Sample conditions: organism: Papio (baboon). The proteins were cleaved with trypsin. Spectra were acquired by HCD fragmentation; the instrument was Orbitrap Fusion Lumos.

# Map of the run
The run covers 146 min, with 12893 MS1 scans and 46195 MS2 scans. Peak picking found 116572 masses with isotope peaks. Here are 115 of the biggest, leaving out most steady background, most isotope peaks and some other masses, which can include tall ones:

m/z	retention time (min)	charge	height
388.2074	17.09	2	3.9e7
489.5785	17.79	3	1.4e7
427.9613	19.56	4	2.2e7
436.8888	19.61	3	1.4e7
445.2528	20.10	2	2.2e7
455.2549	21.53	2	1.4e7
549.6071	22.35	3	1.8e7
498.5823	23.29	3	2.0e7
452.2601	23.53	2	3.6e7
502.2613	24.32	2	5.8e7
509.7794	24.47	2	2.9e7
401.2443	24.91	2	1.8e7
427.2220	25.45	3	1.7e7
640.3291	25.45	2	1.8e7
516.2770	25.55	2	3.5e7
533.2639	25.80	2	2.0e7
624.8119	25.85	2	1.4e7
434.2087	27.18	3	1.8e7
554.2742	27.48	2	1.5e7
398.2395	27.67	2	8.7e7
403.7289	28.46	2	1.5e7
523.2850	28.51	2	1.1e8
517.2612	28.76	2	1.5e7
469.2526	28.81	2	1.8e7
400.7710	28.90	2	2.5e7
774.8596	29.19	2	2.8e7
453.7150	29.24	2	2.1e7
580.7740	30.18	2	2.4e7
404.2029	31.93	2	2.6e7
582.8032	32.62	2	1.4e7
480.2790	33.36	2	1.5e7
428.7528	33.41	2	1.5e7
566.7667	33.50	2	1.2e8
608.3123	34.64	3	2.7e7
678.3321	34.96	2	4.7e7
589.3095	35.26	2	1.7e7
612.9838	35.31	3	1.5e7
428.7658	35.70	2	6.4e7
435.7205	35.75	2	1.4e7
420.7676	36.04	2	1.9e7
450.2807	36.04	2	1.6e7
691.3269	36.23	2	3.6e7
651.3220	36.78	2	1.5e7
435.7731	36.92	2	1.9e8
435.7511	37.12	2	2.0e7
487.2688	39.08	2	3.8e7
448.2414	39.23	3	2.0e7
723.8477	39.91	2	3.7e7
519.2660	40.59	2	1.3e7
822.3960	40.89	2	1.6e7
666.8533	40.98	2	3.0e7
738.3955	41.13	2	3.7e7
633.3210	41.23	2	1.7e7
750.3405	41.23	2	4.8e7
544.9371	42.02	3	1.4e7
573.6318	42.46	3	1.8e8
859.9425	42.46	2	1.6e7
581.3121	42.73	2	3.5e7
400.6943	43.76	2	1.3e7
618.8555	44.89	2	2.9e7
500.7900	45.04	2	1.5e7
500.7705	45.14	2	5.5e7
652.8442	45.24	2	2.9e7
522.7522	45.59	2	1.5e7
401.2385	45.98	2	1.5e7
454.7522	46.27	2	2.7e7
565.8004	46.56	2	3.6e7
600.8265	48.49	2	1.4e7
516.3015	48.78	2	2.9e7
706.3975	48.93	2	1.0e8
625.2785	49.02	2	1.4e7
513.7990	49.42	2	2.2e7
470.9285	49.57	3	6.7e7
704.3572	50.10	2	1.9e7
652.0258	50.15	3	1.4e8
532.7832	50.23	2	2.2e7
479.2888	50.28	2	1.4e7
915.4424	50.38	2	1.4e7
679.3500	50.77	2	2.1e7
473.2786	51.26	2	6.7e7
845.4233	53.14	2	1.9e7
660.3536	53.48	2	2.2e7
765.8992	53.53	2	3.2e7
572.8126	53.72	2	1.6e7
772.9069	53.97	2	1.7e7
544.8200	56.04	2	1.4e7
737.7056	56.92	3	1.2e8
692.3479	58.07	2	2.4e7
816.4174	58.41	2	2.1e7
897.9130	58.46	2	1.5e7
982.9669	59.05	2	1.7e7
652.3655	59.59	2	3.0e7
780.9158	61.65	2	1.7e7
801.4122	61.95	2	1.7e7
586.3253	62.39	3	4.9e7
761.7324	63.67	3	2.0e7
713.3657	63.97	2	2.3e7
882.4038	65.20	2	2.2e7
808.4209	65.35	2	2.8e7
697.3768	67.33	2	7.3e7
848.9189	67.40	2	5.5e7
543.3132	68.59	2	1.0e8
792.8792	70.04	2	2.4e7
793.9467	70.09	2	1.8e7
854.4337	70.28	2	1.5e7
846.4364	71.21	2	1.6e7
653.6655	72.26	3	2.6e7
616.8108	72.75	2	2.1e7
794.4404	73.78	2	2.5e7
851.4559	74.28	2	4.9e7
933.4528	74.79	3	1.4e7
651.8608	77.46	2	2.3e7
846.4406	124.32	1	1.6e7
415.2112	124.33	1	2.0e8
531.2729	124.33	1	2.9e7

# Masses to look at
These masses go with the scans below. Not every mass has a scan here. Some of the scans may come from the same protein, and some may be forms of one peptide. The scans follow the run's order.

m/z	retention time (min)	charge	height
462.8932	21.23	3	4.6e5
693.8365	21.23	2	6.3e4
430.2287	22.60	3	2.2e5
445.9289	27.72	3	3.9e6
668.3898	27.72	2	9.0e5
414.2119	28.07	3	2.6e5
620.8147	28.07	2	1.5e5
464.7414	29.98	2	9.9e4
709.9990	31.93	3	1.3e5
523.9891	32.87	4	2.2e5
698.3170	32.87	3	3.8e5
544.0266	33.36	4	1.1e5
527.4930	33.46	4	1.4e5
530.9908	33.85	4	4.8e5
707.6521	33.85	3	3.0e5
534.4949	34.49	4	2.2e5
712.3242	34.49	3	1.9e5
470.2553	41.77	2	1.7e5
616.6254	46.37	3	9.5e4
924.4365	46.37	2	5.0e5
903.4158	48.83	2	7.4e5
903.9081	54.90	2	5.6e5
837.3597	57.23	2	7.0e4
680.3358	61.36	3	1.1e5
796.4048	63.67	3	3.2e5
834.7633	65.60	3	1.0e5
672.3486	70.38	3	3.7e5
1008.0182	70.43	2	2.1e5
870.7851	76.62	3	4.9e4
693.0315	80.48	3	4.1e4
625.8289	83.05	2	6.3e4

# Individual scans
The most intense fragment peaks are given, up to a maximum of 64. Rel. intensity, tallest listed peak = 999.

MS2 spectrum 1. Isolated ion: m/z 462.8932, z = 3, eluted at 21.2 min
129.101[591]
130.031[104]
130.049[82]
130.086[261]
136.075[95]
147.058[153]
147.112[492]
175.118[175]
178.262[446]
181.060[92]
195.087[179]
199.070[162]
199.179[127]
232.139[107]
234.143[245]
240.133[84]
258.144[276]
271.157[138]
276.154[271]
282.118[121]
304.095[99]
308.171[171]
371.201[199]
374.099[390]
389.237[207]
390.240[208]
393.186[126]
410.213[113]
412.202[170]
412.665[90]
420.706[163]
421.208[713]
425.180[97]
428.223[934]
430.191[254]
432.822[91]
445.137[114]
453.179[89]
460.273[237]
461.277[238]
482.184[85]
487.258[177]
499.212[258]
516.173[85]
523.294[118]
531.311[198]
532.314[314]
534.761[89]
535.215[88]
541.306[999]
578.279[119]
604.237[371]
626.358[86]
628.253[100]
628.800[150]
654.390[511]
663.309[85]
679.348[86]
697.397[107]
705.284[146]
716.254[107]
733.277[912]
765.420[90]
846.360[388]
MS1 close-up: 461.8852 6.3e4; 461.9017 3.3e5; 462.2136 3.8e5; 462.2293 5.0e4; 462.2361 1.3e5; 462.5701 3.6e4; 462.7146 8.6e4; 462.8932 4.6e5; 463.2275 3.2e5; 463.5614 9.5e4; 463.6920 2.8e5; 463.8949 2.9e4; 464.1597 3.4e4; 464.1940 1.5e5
Interpreted peaks: 147.112 is y(1), 234.143 is y(2), 371.201 is y(3), 428.223 is y(4), 541.306 is y(5), 271.157 is y(5)²⁺, 654.390 is y(6), 430.191 is b(4), 604.237 is b(5), 733.277 is b(6), 846.360 is b(7), 129.101 is y(1)-H2O, 130.086 is y(1)-NH3, 410.213 is y(4)-H2O, 523.294 is y(5)-H2O, 765.420 is y(7)-H2O, 534.761 is y(9)-H2O²⁺, 716.254 is b(6)-NH3, 705.284 is a(6), 195.087 is internal GH, 282.118 is internal GHS, 304.095 is internal EC[+71.0371], 308.171 is internal LGH
Peptide call: KGDEC[+71.0371]ELLGHSK (high, 90%)

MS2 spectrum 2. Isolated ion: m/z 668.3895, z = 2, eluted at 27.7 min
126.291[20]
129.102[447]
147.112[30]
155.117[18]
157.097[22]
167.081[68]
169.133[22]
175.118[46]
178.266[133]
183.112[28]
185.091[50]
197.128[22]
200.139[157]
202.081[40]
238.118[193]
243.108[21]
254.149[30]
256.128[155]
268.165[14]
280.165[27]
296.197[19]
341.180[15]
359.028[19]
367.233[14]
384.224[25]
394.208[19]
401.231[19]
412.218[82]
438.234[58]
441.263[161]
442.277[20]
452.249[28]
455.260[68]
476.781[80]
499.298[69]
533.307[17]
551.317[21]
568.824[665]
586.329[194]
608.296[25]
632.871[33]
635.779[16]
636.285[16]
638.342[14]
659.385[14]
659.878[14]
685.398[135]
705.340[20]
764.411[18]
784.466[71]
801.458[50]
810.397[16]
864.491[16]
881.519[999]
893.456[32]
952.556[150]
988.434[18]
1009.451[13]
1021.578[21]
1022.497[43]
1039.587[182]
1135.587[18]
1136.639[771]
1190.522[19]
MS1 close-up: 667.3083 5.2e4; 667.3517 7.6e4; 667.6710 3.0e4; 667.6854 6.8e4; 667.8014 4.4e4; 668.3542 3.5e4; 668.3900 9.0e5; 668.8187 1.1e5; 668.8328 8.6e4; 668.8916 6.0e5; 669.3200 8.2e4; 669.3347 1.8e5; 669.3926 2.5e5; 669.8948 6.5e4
Interpreted peaks: 175.118 is y(1), 442.277 is y(4), 499.298 is y(5), 586.329 is y(6), 685.398 is y(7), 784.466 is y(8), 881.519 is y(9), 441.263 is y(9)²⁺, 952.556 is y(10), 476.781 is y(10)²⁺, 1039.587 is y(11), 1136.639 is y(12), 568.824 is y(12)²⁺, 632.871 is y(13)²⁺, 200.139 is b(2), 384.224 is b(4), 455.260 is b(5), 864.491 is y(9)-NH3, 1021.578 is y(11)-H2O, 183.112 is b(2)-NH3, 280.165 is b(3)-NH3, 438.234 is b(5)-NH3, 659.385 is precursor-H2O²⁺, 659.878 is precursor-NH3²⁺, 157.097 is internal PS-CO, 167.081 is internal PS-H2O, 169.133 is internal PV-CO, 185.091 is internal PS, 197.128 is internal PV, 238.118 is internal PSA-H2O, 256.128 is internal PSA, 268.165 is internal APV, 296.197 is internal PVV, 341.180 is internal VSGP, 367.233 is internal APVV, 452.249 is internal PSAPV, 551.317 is internal PSAPVV
Peptide call: AKPSAPVVSGPAVR (very high, 99%)
Probable co-eluting peptide: SNIEETTISSQK, 2+, precursor 668.83. Ions: 147.112 is y(1), 202.081 is b(2), 764.411 is y(7), 893.456 is y(8), 1022.497 is y(9), 1135.587 is y(10)

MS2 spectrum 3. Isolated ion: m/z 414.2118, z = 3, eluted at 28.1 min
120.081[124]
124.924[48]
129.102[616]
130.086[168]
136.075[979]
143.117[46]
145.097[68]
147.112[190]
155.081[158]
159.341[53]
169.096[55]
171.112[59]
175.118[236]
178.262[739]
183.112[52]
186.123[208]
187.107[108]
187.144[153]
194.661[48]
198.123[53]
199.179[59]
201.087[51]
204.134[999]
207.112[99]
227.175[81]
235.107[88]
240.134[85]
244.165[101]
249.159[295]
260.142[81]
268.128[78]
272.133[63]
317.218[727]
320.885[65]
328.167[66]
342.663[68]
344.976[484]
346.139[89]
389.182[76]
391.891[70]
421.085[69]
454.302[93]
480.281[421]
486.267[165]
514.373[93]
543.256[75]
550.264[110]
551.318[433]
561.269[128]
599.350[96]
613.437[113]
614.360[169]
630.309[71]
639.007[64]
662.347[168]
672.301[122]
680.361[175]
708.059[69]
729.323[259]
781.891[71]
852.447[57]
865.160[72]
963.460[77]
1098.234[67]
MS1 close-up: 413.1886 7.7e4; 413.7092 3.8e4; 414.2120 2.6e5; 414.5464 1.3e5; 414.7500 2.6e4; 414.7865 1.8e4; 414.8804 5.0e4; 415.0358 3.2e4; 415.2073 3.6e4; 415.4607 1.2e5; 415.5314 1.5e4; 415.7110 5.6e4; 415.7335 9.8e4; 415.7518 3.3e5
Interpreted peaks: 147.112 is y(1), 204.134 is y(2), 317.218 is y(3), 480.281 is y(4), 551.318 is y(5), 680.361 is y(6), 852.447 is y(8), 260.142 is b(2), 389.182 is b(3), 561.269 is b(5), 129.102 is y(1)-H2O, 130.086 is y(1)-NH3, 186.123 is y(2)-H2O, 187.107 is y(2)-NH3, 662.347 is y(6)-H2O, 543.256 is b(5)-H2O, 272.133 is b(5)-H2O²⁺, 672.301 is b(6)-H2O, 143.117 is internal LG-CO, 171.112 is internal LG, 201.087 is internal AE, 207.112 is internal AY-CO, 235.107 is internal AY, 136.075 is imm. Y
Peptide call: MKETAEAYLGK (very high, 99%)

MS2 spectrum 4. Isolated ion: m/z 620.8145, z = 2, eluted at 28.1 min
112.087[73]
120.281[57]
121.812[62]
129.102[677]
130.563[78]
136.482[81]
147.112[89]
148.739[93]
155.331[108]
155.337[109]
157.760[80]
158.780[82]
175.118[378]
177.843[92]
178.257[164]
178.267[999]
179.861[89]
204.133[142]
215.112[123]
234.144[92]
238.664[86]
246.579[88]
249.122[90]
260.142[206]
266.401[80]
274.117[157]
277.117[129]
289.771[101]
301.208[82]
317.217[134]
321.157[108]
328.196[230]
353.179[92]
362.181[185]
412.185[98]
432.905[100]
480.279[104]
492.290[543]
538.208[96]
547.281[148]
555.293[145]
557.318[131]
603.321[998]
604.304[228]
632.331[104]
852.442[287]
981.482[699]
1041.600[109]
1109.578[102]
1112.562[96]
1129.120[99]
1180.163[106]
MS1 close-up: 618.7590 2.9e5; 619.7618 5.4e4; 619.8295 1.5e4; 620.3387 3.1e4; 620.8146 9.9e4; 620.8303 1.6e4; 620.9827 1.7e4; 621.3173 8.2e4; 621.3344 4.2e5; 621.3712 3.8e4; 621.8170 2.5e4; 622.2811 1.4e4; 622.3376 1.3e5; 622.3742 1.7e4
Same neutral mass as scan 3, at another charge and at about the same time. Recurring here: that scan's b(2), y(1), y(2), y(3), y(4) and y(8).
Interpreted peaks: 147.112 is y(1), 204.133 is y(2), 317.217 is y(3), 480.279 is y(4), 852.442 is y(8), 981.482 is y(9), 1109.578 is y(10), 555.293 is y(10)²⁺, 260.142 is b(2), 129.102 is y(1)-H2O
Peptide call: MKETAEAYLGK (very high, 99%)

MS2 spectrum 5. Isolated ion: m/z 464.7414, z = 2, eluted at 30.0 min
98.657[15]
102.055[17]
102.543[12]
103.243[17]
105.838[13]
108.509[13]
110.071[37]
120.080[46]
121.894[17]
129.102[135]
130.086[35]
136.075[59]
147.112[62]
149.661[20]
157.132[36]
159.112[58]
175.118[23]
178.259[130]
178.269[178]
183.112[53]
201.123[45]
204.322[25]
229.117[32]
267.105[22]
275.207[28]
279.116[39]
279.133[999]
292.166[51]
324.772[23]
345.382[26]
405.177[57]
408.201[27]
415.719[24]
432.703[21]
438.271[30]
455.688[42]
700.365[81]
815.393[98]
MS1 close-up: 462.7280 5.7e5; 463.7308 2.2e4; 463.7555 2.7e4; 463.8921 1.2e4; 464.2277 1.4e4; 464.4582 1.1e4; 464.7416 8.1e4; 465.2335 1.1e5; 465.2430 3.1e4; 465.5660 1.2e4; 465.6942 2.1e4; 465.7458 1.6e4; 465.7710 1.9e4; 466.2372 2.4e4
Interpreted peaks: 147.112 is y(1), 275.207 is y(2), 438.271 is y(3), 700.365 is y(5), 815.393 is y(6), 408.201 is y(6)²⁺, 229.117 is b(2), 129.102 is y(1)-H2O, 130.086 is y(1)-NH3, 201.123 is a(2), 120.080 is imm. F, 136.075 is imm. Y
Peptide call: LDFDYKK (very high, 99%)

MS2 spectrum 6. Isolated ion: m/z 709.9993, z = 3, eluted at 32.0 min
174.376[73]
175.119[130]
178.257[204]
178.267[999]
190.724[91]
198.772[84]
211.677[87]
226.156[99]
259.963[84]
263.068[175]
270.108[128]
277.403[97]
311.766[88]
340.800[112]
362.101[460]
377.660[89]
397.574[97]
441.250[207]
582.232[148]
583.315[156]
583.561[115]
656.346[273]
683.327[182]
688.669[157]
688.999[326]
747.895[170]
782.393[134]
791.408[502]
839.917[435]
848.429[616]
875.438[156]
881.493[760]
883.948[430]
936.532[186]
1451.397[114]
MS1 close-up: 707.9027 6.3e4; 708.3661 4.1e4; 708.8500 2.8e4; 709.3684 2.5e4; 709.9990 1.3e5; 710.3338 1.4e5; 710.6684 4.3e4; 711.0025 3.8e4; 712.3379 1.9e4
Interpreted peaks: 175.119 is y(1), 656.346 is y(5), 881.493 is y(7), 441.250 is y(7)²⁺, 583.315 is y(9)²⁺, 747.895 is y(12)²⁺, 791.408 is y(13)²⁺, 848.429 is y(14)²⁺, 883.948 is y(15)²⁺, 362.101 is b(3), 839.917 is y(14)-NH3²⁺, 875.438 is y(15)-NH3²⁺, 688.669 is precursor-CH4SO³⁺, 226.156 is internal PK, 263.068 is internal DM[+15.9949], 688.999 is precursor-CH4SO³⁺ isotope
Peptide call: [+42.0106]-GDM[+15.9949]ANSSIEFHPKPQQQR (high, 90%)

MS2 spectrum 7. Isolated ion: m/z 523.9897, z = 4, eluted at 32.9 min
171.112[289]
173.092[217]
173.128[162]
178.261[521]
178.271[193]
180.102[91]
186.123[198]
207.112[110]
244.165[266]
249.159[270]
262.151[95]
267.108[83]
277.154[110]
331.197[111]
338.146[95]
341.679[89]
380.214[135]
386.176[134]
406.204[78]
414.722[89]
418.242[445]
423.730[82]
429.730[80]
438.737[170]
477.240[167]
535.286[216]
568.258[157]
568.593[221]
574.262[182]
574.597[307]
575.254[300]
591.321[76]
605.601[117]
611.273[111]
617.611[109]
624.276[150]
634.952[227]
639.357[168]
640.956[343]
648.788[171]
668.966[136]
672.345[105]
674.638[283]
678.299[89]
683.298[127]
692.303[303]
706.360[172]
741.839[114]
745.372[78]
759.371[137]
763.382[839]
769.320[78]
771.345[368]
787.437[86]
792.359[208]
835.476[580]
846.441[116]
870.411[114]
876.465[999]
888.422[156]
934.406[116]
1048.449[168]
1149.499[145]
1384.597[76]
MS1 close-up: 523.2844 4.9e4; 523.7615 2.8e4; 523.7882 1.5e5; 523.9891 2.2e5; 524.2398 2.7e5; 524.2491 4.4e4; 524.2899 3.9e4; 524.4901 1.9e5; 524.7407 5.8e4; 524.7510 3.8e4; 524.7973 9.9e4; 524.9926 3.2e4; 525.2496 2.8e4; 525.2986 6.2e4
Interpreted peaks: 244.165 is y(2), 331.197 is y(3), 535.286 is y(5), 672.345 is y(6), 759.371 is y(7), 888.422 is y(8), 1048.449 is y(9), 1149.499 is y(10), 575.254 is y(10)²⁺, 648.788 is y(11)²⁺, 692.303 is y(12)²⁺, 741.839 is y(13)²⁺, 792.359 is y(14)²⁺, 574.262 is y(15)³⁺, 640.956 is y(17)³⁺, 674.638 is y(18)³⁺, 173.092 is b(2), 611.273 is b(6), 870.411 is y(8)-H2O, 683.298 is y(12)-H2O²⁺, 338.146 is internal AEH, 574.597 is y(15)³⁺ isotope
Peptide call: ATAEHTVSFTC[+57.0215]ESHGFSPK (very high, 99%)

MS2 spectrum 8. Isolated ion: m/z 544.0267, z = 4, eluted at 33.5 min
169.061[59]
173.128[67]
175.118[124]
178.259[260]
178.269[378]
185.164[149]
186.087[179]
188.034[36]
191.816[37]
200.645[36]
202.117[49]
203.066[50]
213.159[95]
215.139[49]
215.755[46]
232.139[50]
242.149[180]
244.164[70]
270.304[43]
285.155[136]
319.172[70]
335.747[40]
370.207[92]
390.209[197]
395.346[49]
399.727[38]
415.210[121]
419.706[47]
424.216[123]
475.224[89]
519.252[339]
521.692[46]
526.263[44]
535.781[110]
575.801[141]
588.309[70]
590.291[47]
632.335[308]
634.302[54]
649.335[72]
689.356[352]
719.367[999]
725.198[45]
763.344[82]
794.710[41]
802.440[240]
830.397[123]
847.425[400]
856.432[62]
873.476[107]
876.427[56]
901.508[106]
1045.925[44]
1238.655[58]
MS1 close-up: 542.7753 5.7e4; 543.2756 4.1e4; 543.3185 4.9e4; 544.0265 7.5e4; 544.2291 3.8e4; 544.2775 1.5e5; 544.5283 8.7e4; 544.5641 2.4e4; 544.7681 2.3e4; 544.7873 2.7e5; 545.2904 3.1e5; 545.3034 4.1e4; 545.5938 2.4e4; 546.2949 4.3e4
Interpreted peaks: 634.302 is y(6), 763.344 is y(7), 876.427 is y(8), 575.801 is b(12)²⁺, 649.335 is b(13)²⁺, 173.128 is a(2)
Peptide call: VTSTGRPGHGSLFIEDTAAEK (high, 90%)
Probable co-eluting peptide: AGLQSLEASGR, 2+, precursor 544.79. Ions: 175.118 is y(1), 232.139 is y(2), 242.149 is b(3), 319.172 is y(3), 370.207 is b(4), 390.209 is y(4), 519.252 is y(5), 632.335 is y(6), 719.367 is y(7), 847.425 is y(8)

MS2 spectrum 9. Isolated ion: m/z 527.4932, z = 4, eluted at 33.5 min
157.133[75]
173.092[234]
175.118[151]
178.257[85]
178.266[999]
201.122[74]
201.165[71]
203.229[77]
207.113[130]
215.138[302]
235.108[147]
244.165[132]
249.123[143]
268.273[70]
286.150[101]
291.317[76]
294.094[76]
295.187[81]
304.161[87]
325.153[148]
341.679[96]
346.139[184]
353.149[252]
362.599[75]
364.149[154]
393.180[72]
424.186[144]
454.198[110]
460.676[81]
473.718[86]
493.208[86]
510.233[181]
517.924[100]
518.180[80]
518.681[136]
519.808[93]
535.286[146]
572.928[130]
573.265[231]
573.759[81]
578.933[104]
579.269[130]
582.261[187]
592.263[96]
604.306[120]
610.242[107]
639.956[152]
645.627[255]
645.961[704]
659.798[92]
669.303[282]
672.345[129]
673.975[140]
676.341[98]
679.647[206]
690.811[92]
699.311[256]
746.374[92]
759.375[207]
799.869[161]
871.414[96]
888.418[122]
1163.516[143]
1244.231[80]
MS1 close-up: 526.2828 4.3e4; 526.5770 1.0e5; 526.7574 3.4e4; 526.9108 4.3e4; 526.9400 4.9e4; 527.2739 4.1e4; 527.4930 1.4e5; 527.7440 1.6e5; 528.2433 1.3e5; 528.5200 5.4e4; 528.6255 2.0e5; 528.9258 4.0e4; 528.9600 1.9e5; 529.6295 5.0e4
Compared with scan 7, this peptide measures about 14.01 Da heavier. Recurring here: that scan's b(2), y(2), y(5), y(6), y(7) and y(8). Moved by the same mass, divided by the ion's charge: scan 7's y(10) to 1163.516, y(10)²⁺ to 582.261, y(12)²⁺ to 699.311, y(15)³⁺ to 578.933, y(17)³⁺ to 645.627.
Interpreted peaks: 244.165 is y(2), 535.286 is y(5), 672.345 is y(6), 759.375 is y(7), 888.418 is y(8), 1163.516 is y(10), 582.261 is y(10)²⁺, 699.311 is y(12)²⁺, 578.933 is y(15)³⁺, 645.627 is y(17)³⁺, 173.092 is b(2), 510.233 is b(5), 579.269 is y(15)³⁺ isotope
Peptide call: ATAEHTVSFTC[+71.0371]ESHGFSPK (moderate, 75%); else something unlisted (very low, 25%)

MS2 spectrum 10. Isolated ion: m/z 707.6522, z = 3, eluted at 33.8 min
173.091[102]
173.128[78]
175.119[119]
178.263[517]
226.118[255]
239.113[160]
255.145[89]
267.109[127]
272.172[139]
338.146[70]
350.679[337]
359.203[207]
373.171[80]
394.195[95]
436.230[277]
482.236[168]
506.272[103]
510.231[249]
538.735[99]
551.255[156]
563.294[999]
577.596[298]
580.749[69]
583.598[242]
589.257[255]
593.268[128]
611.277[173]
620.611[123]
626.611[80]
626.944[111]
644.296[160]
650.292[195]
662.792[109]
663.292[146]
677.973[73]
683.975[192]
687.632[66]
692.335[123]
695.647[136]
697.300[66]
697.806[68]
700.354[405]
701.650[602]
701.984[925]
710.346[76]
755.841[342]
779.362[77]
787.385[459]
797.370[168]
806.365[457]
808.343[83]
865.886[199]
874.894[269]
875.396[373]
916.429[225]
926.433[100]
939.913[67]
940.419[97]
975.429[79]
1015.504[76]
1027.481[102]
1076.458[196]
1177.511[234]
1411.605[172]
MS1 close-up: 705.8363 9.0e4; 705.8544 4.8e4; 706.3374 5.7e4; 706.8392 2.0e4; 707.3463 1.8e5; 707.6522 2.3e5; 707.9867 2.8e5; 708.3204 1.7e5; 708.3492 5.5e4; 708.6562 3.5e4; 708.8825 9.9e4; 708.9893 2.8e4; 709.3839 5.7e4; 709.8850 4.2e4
Interpreted peaks: 175.119 is y(1), 272.172 is y(2), 359.203 is y(3), 506.272 is y(4), 563.294 is y(5), 700.354 is y(6), 350.679 is y(6)²⁺, 787.385 is y(7), 394.195 is y(7)²⁺, 916.429 is y(8), 1076.458 is y(9), 538.735 is y(9)²⁺, 1177.511 is y(10), 589.257 is y(10)²⁺, 662.792 is y(11)²⁺, 1411.605 is y(12), 755.841 is y(13)²⁺, 806.365 is y(14)²⁺, 874.894 is y(15)²⁺, 626.611 is y(16)³⁺, 650.292 is y(17)³⁺, 683.975 is y(18)³⁺, 173.091 is b(2), 373.171 is b(4), 510.231 is b(5), 611.277 is b(6), 710.346 is b(7), 808.343 is b(15)²⁺, 255.145 is y(2)-NH3, 580.749 is y(10)-NH3²⁺, 697.300 is y(12)-H2O²⁺, 865.886 is y(15)-H2O²⁺, 226.118 is b(3)-H2O, 593.268 is b(6)-H2O, 692.335 is b(7)-H2O, 779.362 is b(8)-H2O, 926.433 is b(9)-H2O, 1027.481 is b(10)-H2O, 482.236 is a(5), 701.650 is precursor-H2O³⁺, 701.984 is precursor-NH3³⁺, 239.113 is internal HT, 267.109 is internal EH, 338.146 is internal AEH, 626.944 is y(16)³⁺ isotope, 663.292 is y(11)²⁺ isotope, 697.806 is y(12)-H2O²⁺ isotope, 875.396 is y(15)²⁺ isotope
Peptide call: ATAEHTVSFTC[+57.0215]ESHGFSPR (very high, 99%)

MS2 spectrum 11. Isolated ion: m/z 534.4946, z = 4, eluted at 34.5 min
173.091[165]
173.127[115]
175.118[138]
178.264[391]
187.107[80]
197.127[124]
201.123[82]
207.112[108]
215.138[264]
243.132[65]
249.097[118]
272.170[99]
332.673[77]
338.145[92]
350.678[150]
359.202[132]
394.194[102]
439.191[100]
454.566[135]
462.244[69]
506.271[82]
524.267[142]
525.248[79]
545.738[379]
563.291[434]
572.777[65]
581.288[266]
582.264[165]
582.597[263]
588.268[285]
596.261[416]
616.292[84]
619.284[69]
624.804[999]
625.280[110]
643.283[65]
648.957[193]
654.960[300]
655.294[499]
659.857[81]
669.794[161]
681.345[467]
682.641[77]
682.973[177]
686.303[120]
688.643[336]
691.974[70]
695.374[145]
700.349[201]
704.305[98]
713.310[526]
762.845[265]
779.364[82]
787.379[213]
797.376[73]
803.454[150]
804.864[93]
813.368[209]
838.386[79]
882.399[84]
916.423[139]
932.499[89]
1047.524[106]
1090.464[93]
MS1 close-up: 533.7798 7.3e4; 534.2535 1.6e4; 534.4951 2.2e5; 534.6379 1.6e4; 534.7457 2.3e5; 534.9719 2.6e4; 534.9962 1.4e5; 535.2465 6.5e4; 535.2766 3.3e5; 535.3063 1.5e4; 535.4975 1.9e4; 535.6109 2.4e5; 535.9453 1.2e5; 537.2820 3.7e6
Compared with scan 10, the neutral mass is about 14.01 Da heavier. Recurring here: that scan's y(3), y(4), y(5), y(6), y(6)²⁺, y(7), y(7)²⁺ and y(8). Shifted by that mass, divided by the ion's charge: scan 10's y(9) to 1090.464, y(9)²⁺ to 545.738, y(10)²⁺ to 596.261, y(11)²⁺ to 669.794, y(13)²⁺ to 762.845.
Interpreted peaks: 175.118 is y(1), 272.170 is y(2), 359.202 is y(3), 506.271 is y(4), 563.291 is y(5), 700.349 is y(6), 350.678 is y(6)²⁺, 787.379 is y(7), 394.194 is y(7)²⁺, 916.423 is y(8), 1090.464 is y(9), 545.738 is y(9)²⁺, 596.261 is y(10)²⁺, 669.794 is y(11)²⁺, 713.310 is y(12)²⁺, 762.845 is y(13)²⁺, 813.368 is y(14)²⁺, 588.268 is y(15)³⁺, 654.960 is y(17)³⁺, 688.643 is y(18)³⁺, 173.091 is b(2), 797.376 is b(8), 704.305 is y(12)-H2O²⁺, 779.364 is b(8)-H2O, 173.127 is internal TV-CO, 187.107 is internal VS, 201.123 is internal TV, 338.145 is internal AEH, 439.191 is internal TAEH, 655.294 is y(17)³⁺ isotope
Peptide call: ATAEHTVSFTC[+71.0371]ESHGFSPR (high, 90%)

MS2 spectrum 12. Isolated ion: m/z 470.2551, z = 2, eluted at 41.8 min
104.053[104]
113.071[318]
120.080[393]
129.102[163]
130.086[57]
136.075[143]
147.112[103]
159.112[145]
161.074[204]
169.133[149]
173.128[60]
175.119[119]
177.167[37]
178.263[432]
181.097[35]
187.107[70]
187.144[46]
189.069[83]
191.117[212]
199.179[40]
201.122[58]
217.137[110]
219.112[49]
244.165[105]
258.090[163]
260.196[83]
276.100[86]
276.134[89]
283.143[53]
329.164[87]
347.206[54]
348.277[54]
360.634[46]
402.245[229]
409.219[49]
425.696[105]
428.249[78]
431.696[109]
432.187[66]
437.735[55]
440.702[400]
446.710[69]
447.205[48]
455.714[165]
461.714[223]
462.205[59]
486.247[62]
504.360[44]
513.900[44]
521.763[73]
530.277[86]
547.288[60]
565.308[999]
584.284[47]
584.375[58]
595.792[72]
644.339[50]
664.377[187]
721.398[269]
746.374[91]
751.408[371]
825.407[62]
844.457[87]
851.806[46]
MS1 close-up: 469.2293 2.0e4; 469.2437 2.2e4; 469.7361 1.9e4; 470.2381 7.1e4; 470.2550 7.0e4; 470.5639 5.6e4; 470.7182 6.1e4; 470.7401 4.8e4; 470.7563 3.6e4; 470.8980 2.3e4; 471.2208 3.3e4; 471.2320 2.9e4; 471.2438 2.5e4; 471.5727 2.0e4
Interpreted peaks: 175.119 is y(1), 409.219 is y(3), 565.308 is y(5), 664.377 is y(6), 721.398 is y(7), 219.112 is b(2), 276.134 is b(3), 191.117 is a(2), 120.080 is imm. F, 136.075 is imm. Y
Peptide call: AFGVGVAYR (very high, 99%)

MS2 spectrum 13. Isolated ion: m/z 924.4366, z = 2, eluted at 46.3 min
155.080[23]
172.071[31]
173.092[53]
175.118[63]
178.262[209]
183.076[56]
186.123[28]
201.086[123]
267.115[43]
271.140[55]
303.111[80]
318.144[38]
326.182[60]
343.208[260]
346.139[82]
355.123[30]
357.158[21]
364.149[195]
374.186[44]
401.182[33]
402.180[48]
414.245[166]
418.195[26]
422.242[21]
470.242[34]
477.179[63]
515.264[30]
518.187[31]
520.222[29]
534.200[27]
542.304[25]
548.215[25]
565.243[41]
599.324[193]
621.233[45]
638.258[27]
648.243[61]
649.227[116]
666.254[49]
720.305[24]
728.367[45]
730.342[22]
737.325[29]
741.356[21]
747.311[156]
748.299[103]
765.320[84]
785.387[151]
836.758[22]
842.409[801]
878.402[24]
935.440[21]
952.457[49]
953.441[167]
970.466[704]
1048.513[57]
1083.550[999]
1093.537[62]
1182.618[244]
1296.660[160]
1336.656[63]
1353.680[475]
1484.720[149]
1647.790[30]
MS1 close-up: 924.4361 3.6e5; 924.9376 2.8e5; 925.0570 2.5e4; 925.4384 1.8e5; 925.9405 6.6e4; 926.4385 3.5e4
Interpreted peaks: 175.118 is y(1), 343.208 is y(3), 414.245 is y(4), 542.304 is y(5), 599.324 is y(6), 728.367 is y(7), 785.387 is y(8), 842.409 is y(9), 970.466 is y(10), 1083.550 is y(11), 1182.618 is y(12), 1296.660 is y(13), 1353.680 is y(14), 1484.720 is y(15), 1647.790 is y(16), 201.086 is b(2), 364.149 is b(3), 666.254 is b(6), 765.320 is b(7), 878.402 is b(8), 326.182 is y(3)-NH3, 952.457 is y(10)-H2O, 953.441 is y(10)-NH3, 1336.656 is y(14)-NH3, 183.076 is b(2)-H2O, 346.139 is b(3)-H2O, 477.179 is b(4)-H2O, 534.200 is b(5)-H2O, 648.243 is b(6)-H2O, 649.227 is b(6)-NH3, 747.311 is b(7)-H2O, 748.299 is b(7)-NH3, 173.092 is a(2), 638.258 is a(6), 737.325 is a(7), 172.071 is internal GN, 271.140 is internal GNV, 303.111 is internal MGN, 402.180 is internal MGNV
Peptide call: EAYMGNVLQGGEGQAPAR (very high, 99%)

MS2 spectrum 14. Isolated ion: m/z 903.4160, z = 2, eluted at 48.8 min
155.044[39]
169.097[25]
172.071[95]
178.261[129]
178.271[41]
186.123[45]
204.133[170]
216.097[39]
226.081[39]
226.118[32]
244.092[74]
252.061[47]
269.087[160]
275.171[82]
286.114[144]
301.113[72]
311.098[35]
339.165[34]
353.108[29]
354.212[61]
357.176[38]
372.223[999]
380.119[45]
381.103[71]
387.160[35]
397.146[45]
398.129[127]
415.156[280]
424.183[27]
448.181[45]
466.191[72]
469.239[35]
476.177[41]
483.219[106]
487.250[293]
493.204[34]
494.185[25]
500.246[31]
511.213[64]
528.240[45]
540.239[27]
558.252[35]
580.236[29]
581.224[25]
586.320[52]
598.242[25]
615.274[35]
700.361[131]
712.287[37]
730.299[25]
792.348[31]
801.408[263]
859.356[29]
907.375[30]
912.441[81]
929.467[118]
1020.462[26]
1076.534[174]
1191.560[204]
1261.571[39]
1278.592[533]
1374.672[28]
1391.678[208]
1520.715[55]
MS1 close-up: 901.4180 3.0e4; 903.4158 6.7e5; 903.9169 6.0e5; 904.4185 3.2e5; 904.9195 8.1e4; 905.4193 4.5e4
Interpreted peaks: 204.133 is y(2), 275.171 is y(3), 372.223 is y(4), 487.250 is y(5), 586.320 is y(6), 700.361 is y(7), 801.408 is y(8), 929.467 is y(9), 1076.534 is y(10), 1191.560 is y(11), 1278.592 is y(12), 1391.678 is y(13), 1520.715 is y(14), 172.071 is b(2), 286.114 is b(3), 415.156 is b(4), 528.240 is b(5), 615.274 is b(6), 730.299 is b(7), 186.123 is y(2)-H2O, 354.212 is y(4)-H2O, 469.239 is y(5)-H2O, 912.441 is y(9)-NH3, 1261.571 is y(12)-NH3, 155.044 is b(2)-NH3, 269.087 is b(3)-NH3, 397.146 is b(4)-H2O, 398.129 is b(4)-NH3, 511.213 is b(5)-NH3, 598.242 is b(6)-NH3, 712.287 is b(7)-H2O, 859.356 is b(8)-H2O, 387.160 is a(4), 500.246 is a(5), 169.097 is internal PA, 216.097 is internal TN, 226.081 is internal NE-H2O, 226.118 is internal PAG, 244.092 is internal NE, 301.113 is internal GNE, 339.165 is internal NEL-H2O, 357.176 is internal NEL
Peptide call: NGNELSDFQTNVDPAGK (very high, 99%)

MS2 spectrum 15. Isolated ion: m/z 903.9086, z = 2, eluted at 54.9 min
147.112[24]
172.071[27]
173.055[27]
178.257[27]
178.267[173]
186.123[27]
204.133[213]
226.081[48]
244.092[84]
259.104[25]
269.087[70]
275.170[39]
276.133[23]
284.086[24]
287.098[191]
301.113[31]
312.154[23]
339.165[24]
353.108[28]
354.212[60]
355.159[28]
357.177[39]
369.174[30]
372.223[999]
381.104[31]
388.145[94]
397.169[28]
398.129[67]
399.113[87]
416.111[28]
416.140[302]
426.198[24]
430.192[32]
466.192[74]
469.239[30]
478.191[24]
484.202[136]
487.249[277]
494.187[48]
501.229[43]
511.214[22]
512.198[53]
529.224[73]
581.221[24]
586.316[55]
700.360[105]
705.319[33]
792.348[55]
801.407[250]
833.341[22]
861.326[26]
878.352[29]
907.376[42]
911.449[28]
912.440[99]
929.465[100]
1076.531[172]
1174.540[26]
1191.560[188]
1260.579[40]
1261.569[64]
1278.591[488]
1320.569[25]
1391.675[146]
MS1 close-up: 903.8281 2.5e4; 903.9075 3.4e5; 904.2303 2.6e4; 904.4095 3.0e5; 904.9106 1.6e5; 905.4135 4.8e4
Compared with scan 14, the neutral mass is about 0.99 Da heavier. Recurring here: scan 14's y(6), y(7), y(8), y(9), y(10), y(11), y(12) and y(13). Moved by the same mass: scan 14's b(2) to 173.055, b(3) to 287.098, b(4) to 416.140, b(5) to 529.224.
Interpreted peaks: 147.112 is y(1), 204.133 is y(2), 275.170 is y(3), 372.223 is y(4), 487.249 is y(5), 586.316 is y(6), 700.360 is y(7), 801.407 is y(8), 929.465 is y(9), 1076.531 is y(10), 1191.560 is y(11), 1278.591 is y(12), 1391.675 is y(13), 173.055 is b(2), 287.098 is b(3), 416.140 is b(4), 529.224 is b(5), 878.352 is b(8), 1320.569 is b(12), 186.123 is y(2)-H2O, 354.212 is y(4)-H2O, 469.239 is y(5)-H2O, 911.449 is y(9)-H2O, 912.440 is y(9)-NH3, 1174.540 is y(11)-NH3, 1260.579 is y(12)-H2O, 1261.569 is y(12)-NH3, 269.087 is b(3)-H2O, 398.129 is b(4)-H2O, 399.113 is b(4)-NH3, 511.214 is b(5)-H2O, 512.198 is b(5)-NH3, 861.326 is b(8)-NH3, 259.104 is a(3), 388.145 is a(4), 501.229 is a(5), 172.071 is internal GN, 226.081 is internal NE-H2O, 244.092 is internal NE, 276.133 is internal FQ, 301.113 is internal GNE, 312.154 is internal VDP, 339.165 is internal NEL-H2O, 357.177 is internal NEL, 426.198 is internal NVDP, 430.192 is internal TNVD, 478.191 is internal SDFQ
Peptide call: N[+0.9840]GNELSDFQTNVDPAGK (low, 60%); else NGN[+0.9840]ELSDFQTNVDPAGK (very low, 35%)

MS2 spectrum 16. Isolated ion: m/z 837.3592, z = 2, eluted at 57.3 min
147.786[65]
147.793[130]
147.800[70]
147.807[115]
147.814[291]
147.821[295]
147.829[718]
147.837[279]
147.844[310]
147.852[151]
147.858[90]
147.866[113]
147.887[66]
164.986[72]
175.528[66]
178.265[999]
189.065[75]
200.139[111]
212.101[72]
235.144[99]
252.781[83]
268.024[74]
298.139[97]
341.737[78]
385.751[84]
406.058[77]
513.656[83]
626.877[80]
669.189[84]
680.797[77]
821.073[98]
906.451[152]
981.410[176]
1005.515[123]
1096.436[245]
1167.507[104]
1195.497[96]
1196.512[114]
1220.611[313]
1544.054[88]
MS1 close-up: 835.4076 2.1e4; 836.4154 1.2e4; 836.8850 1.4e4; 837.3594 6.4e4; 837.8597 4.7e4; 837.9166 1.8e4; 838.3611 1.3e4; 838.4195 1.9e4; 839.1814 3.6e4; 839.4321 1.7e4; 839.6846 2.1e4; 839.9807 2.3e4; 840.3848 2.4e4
Interpreted peaks: none made
Peptide call: unknown

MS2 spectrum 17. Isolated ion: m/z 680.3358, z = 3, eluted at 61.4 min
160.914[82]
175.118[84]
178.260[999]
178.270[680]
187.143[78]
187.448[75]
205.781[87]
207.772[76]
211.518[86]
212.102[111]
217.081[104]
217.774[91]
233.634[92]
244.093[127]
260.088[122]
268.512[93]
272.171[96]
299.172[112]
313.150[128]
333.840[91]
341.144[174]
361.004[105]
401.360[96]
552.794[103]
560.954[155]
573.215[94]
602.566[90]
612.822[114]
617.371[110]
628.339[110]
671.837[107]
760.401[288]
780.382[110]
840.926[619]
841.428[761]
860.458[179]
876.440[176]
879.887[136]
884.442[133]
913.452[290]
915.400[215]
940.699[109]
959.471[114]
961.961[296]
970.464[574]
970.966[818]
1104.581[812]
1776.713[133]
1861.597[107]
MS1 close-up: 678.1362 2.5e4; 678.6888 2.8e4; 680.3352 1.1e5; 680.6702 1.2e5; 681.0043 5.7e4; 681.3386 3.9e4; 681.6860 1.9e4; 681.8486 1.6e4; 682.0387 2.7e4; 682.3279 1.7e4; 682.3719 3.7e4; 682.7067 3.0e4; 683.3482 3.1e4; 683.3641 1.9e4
Interpreted peaks: 175.118 is y(1), 272.171 is y(2), 617.371 is y(5), 860.458 is y(8), 1104.581 is y(10), 552.794 is y(10)²⁺, 840.926 is y(15)²⁺, 884.442 is y(16)²⁺, 970.464 is y(18)²⁺, 341.144 is b(4)-H2O, 244.093 is internal AGD, 260.088 is internal N[+0.9840]GS, 841.428 is y(15)²⁺ isotope, 970.966 is y(18)²⁺ isotope
Peptide call: VN[+0.9840]GSPIDNHPFAGDVVFPR (high, 90%)

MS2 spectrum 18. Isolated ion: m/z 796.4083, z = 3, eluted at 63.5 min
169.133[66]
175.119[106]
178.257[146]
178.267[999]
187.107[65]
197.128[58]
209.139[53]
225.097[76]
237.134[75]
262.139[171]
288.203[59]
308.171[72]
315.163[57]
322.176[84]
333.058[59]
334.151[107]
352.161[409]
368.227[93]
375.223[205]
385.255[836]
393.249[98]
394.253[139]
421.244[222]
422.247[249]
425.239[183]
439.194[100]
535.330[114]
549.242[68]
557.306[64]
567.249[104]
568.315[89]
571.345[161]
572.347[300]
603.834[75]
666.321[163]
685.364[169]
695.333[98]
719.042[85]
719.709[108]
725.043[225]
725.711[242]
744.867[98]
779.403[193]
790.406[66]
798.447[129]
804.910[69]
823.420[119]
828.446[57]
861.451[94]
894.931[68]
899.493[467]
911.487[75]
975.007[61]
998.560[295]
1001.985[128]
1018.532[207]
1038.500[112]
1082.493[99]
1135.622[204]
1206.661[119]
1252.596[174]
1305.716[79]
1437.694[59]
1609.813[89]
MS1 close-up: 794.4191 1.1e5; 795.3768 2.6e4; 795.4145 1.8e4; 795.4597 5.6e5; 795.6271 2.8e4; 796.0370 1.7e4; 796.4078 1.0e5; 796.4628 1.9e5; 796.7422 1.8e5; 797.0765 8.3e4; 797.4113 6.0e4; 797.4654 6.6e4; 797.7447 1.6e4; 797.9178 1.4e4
Interpreted peaks: 175.119 is y(1), 288.203 is y(2), 385.255 is y(3), 557.306 is y(5), 685.364 is y(6), 798.447 is y(7), 899.493 is y(8), 998.560 is y(9), 1135.622 is y(10), 568.315 is y(10)²⁺, 1206.661 is y(11), 603.834 is y(11)²⁺, 1305.716 is y(12), 804.910 is y(14)²⁺, 861.451 is y(15)²⁺, 1018.532 is y(18)²⁺, 725.043 is y(19)³⁺, 352.161 is b(3), 439.194 is b(4), 567.249 is b(5), 666.321 is b(6), 779.403 is b(7), 1082.493 is b(9), 1252.596 is b(11), 695.333 is b(12)²⁺, 744.867 is b(13)²⁺, 1001.985 is b(18)²⁺, 368.227 is y(3)-NH3, 334.151 is b(3)-H2O, 549.242 is b(5)-H2O, 187.107 is a(2), 790.406 is precursor-H2O³⁺, 209.139 is internal VH-CO, 225.097 is internal HS, 237.134 is internal VH, 308.171 is internal VAH, 315.163 is internal SQV
Peptide call: DVHSQVIC[+57.0215]E[+14.0157]VAHVTLQGDPLR (high, 90%)

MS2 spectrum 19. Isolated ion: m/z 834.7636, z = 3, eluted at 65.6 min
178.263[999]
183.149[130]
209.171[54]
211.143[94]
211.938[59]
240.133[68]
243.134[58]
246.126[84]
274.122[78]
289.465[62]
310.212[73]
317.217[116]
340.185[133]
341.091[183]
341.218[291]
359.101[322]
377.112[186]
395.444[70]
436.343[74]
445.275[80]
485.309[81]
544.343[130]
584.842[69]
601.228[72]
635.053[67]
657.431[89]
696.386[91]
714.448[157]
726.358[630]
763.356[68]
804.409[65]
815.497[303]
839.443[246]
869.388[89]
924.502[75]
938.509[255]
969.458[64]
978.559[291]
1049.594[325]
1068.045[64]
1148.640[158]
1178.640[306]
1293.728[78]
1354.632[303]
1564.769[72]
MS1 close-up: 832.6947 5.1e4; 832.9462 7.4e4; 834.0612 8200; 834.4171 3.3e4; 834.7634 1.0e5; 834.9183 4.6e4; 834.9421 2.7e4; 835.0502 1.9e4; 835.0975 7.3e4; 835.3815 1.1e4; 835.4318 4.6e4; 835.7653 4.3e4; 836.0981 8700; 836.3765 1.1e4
Interpreted peaks: 341.218 is y(3), 726.358 is y(6), 839.443 is y(7), 938.509 is y(8), 1148.640 is y(10), 696.386 is b(6), 924.502 is b(8), 1354.632 is b(12), 1564.769 is b(14), 240.133 is b(2)-H2O, 340.185 is b(6)-NH3²⁺, 310.212 is internal PIV
Peptide call: EKIDPLEVEEGDPIVLPC[+71.0371]NPPK (low, 40%); else something unlisted (low, 60%)

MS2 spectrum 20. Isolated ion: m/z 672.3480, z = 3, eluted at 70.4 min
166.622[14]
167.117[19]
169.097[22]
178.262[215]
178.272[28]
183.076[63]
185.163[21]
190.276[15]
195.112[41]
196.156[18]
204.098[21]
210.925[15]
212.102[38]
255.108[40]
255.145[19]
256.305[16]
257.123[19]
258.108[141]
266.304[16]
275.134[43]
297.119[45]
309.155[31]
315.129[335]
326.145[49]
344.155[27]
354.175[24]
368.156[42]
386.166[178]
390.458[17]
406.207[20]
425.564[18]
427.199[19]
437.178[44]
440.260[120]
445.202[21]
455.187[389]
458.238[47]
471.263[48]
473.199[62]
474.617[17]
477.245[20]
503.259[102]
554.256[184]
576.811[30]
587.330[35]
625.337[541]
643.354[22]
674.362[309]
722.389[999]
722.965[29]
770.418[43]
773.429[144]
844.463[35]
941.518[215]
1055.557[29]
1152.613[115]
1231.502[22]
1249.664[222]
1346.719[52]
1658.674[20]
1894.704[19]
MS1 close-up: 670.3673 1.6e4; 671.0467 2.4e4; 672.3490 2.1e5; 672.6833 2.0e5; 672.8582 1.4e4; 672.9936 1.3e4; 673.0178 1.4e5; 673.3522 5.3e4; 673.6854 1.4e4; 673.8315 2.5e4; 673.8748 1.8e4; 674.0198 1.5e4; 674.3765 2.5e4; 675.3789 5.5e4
Interpreted peaks: 440.260 is y(4), 587.330 is y(5), 674.362 is y(6), 773.429 is y(7), 844.463 is y(8), 941.518 is y(9), 471.263 is y(9)²⁺, 1055.557 is y(10), 1152.613 is y(11), 576.811 is y(11)²⁺, 1249.664 is y(12), 625.337 is y(12)²⁺, 1346.719 is y(13), 722.389 is y(14)²⁺, 258.108 is b(3), 315.129 is b(4), 386.166 is b(5), 473.199 is b(6), 255.145 is y(2)-NH3, 183.076 is b(2)-H2O, 297.119 is b(4)-H2O, 368.156 is b(5)-H2O, 455.187 is b(6)-H2O, 554.256 is b(7)-H2O, 445.202 is a(6), 167.117 is internal PP-CO, 169.097 is internal PA, 195.112 is internal PP, 212.102 is internal PN, 257.123 is internal AGGA, 309.155 is internal PPN, 406.207 is internal PPPN, 477.245 is internal PPNPA, 503.259 is internal PPPPN
Peptide call: [+42.0106]-SAGGASVPPPPNPAVSFPAPR (very high, 99%)

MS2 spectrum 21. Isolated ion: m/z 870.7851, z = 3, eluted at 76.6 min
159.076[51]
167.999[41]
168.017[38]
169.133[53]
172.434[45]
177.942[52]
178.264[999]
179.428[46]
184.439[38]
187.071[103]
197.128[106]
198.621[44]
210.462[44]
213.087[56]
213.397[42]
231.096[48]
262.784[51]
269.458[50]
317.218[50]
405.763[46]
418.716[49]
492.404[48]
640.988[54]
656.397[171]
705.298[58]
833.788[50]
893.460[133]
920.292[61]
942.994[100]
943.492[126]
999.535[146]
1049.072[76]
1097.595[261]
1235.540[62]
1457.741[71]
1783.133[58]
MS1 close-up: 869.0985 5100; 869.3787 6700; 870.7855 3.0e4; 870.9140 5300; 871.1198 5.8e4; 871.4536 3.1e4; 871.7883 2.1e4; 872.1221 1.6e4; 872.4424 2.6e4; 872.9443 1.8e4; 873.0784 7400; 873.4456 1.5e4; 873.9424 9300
Interpreted peaks: 317.218 is y(3), 656.397 is y(6), 1457.741 is y(13), 893.460 is y(17)²⁺, 942.994 is y(18)²⁺, 999.535 is y(19)²⁺, 1049.072 is y(20)²⁺, 1097.595 is y(21)²⁺, 187.071 is b(2), 159.076 is a(2), 943.492 is y(18)²⁺ isotope
Peptide call: GEETPVIVGSALC[+57.0215]ALEGRDPELGLK (high, 90%)

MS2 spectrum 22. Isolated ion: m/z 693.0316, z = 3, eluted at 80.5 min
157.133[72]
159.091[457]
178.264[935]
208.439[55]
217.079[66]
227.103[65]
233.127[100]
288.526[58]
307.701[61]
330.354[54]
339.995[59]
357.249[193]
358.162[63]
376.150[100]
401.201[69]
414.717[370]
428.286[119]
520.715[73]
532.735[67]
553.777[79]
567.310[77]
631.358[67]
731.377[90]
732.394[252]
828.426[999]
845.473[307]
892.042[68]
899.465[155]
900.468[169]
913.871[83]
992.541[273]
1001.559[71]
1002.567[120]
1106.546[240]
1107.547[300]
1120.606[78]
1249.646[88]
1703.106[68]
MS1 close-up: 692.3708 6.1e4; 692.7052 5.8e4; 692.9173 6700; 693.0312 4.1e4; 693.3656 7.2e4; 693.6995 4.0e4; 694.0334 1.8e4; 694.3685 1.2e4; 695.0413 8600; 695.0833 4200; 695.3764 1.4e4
Interpreted peaks: 357.249 is y(3), 428.286 is y(4), 731.377 is y(6), 828.426 is y(7), 414.717 is y(7)²⁺, 899.465 is y(8), 732.394 is b(6), 845.473 is b(7), 992.541 is b(8), 1249.646 is b(10), 567.310 is b(5)-H2O, 358.162 is internal EDL, 159.091 is imm. W, 900.468 is y(8) isotope
Peptide call: KEDLVFIFWAPE[+14.0157]C[+57.0215]APLK (high, 90%)

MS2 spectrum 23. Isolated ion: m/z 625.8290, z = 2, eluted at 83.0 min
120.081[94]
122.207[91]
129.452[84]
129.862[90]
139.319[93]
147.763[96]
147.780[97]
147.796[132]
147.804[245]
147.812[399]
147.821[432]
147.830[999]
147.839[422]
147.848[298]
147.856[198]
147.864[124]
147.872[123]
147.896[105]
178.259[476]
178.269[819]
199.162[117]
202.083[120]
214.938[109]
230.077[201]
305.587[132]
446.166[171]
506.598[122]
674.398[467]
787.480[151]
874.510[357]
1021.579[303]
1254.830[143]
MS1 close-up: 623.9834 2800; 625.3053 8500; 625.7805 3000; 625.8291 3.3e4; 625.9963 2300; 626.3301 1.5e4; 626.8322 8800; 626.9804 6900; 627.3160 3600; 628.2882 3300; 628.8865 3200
Interpreted peaks: 674.398 is y(5), 787.480 is y(6), 874.510 is y(7), 1021.579 is y(8), 230.077 is b(2), 446.166 is b(4)-H2O, 202.083 is a(2), 120.081 is imm. F
Peptide call: NDFSIWSILR (high, 90%)

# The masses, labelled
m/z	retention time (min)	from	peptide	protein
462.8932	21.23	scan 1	KGDEC[+71.0371]ELLGHSK	TUFM
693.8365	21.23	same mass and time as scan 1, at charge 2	KGDEC[+71.0371]ELLGHSK	TUFM
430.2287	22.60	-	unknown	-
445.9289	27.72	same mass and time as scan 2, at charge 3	AKPSAPVVSGPAVR	Ig-like domain-containing protein (A0A8I5N554)
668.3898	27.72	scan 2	AKPSAPVVSGPAVR	Ig-like domain-containing protein (A0A8I5N554)
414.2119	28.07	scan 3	MKETAEAYLGK	HSPA5
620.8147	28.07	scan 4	MKETAEAYLGK	HSPA5
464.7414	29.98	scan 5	LDFDYKK	SH3GL2
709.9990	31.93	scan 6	[+42.0106]-GDM[+15.9949]ANSSIEFHPKPQQQR	ATP2B3
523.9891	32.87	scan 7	ATAEHTVSFTC[+57.0215]ESHGFSPK	a variant or close relative of Ig-like domain-containing protein (A0A8I5N554)
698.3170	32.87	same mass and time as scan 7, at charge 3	ATAEHTVSFTC[+57.0215]ESHGFSPK	a variant or close relative of Ig-like domain-containing protein (A0A8I5N554)
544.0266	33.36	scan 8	VTSTGRPGHGSLFIEDTAAEK	ACY1
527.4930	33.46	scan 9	ATAEHTVSFTC[+71.0371]ESHGFSPK (uncertain)	a variant or close relative of Ig-like domain-containing protein (A0A8I5N554), if the peptide is right
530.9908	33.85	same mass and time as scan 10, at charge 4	ATAEHTVSFTC[+57.0215]ESHGFSPR	Ig-like domain-containing protein (A0A8I5N554)
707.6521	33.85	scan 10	ATAEHTVSFTC[+57.0215]ESHGFSPR	Ig-like domain-containing protein (A0A8I5N554)
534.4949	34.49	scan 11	ATAEHTVSFTC[+71.0371]ESHGFSPR	Ig-like domain-containing protein (A0A8I5N554)
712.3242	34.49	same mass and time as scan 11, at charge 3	ATAEHTVSFTC[+71.0371]ESHGFSPR	Ig-like domain-containing protein (A0A8I5N554)
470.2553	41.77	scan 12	AFGVGVAYR	FSD1
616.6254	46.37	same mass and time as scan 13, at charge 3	EAYMGNVLQGGEGQAPAR	ACAT1
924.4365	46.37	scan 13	EAYMGNVLQGGEGQAPAR	ACAT1
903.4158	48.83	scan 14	NGNELSDFQTNVDPAGK	Ig-like domain-containing protein (A0A8I5N554)
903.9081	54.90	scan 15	N[+0.9840]GNELSDFQTNVDPAGK (site uncertain)	Ig-like domain-containing protein (A0A8I5N554)
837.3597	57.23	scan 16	unknown	-
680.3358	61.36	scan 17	VN[+0.9840]GSPIDNHPFAGDVVFPR	CHL1
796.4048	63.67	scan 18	DVHSQVIC[+57.0215]E[+14.0157]VAHVTLQGDPLR	Ig-like domain-containing protein (A0A8I5N554)
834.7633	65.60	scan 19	EKIDPLEVEEGDPIVLPC[+71.0371]NPPK (only a guess)	CHL1, if the peptide is right
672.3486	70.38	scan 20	[+42.0106]-SAGGASVPPPPNPAVSFPAPR	MAL2
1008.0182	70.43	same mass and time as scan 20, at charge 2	[+42.0106]-SAGGASVPPPPNPAVSFPAPR	MAL2
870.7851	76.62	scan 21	GEETPVIVGSALC[+57.0215]ALEGRDPELGLK	TUFM
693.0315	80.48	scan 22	KEDLVFIFWAPE[+14.0157]C[+57.0215]APLK	Cofilin 1 (A0A096P5B3)
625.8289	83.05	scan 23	NDFSIWSILR	OSBPL1A

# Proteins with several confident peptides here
- Scans 1 and 21: 2 peptides of Elongation factor Tu (TUFM, A0A096NHN3, Papio anubis). These scans cover residues 213-237 and 289-300 of its 455 residues.
- Scans 2, 7, 10, 11, 14, 15 and 18: 5 peptides of Ig-like domain-containing protein (A0A8I5N554, Papio anubis) or of its close relatives. Scan 9 may belong here too.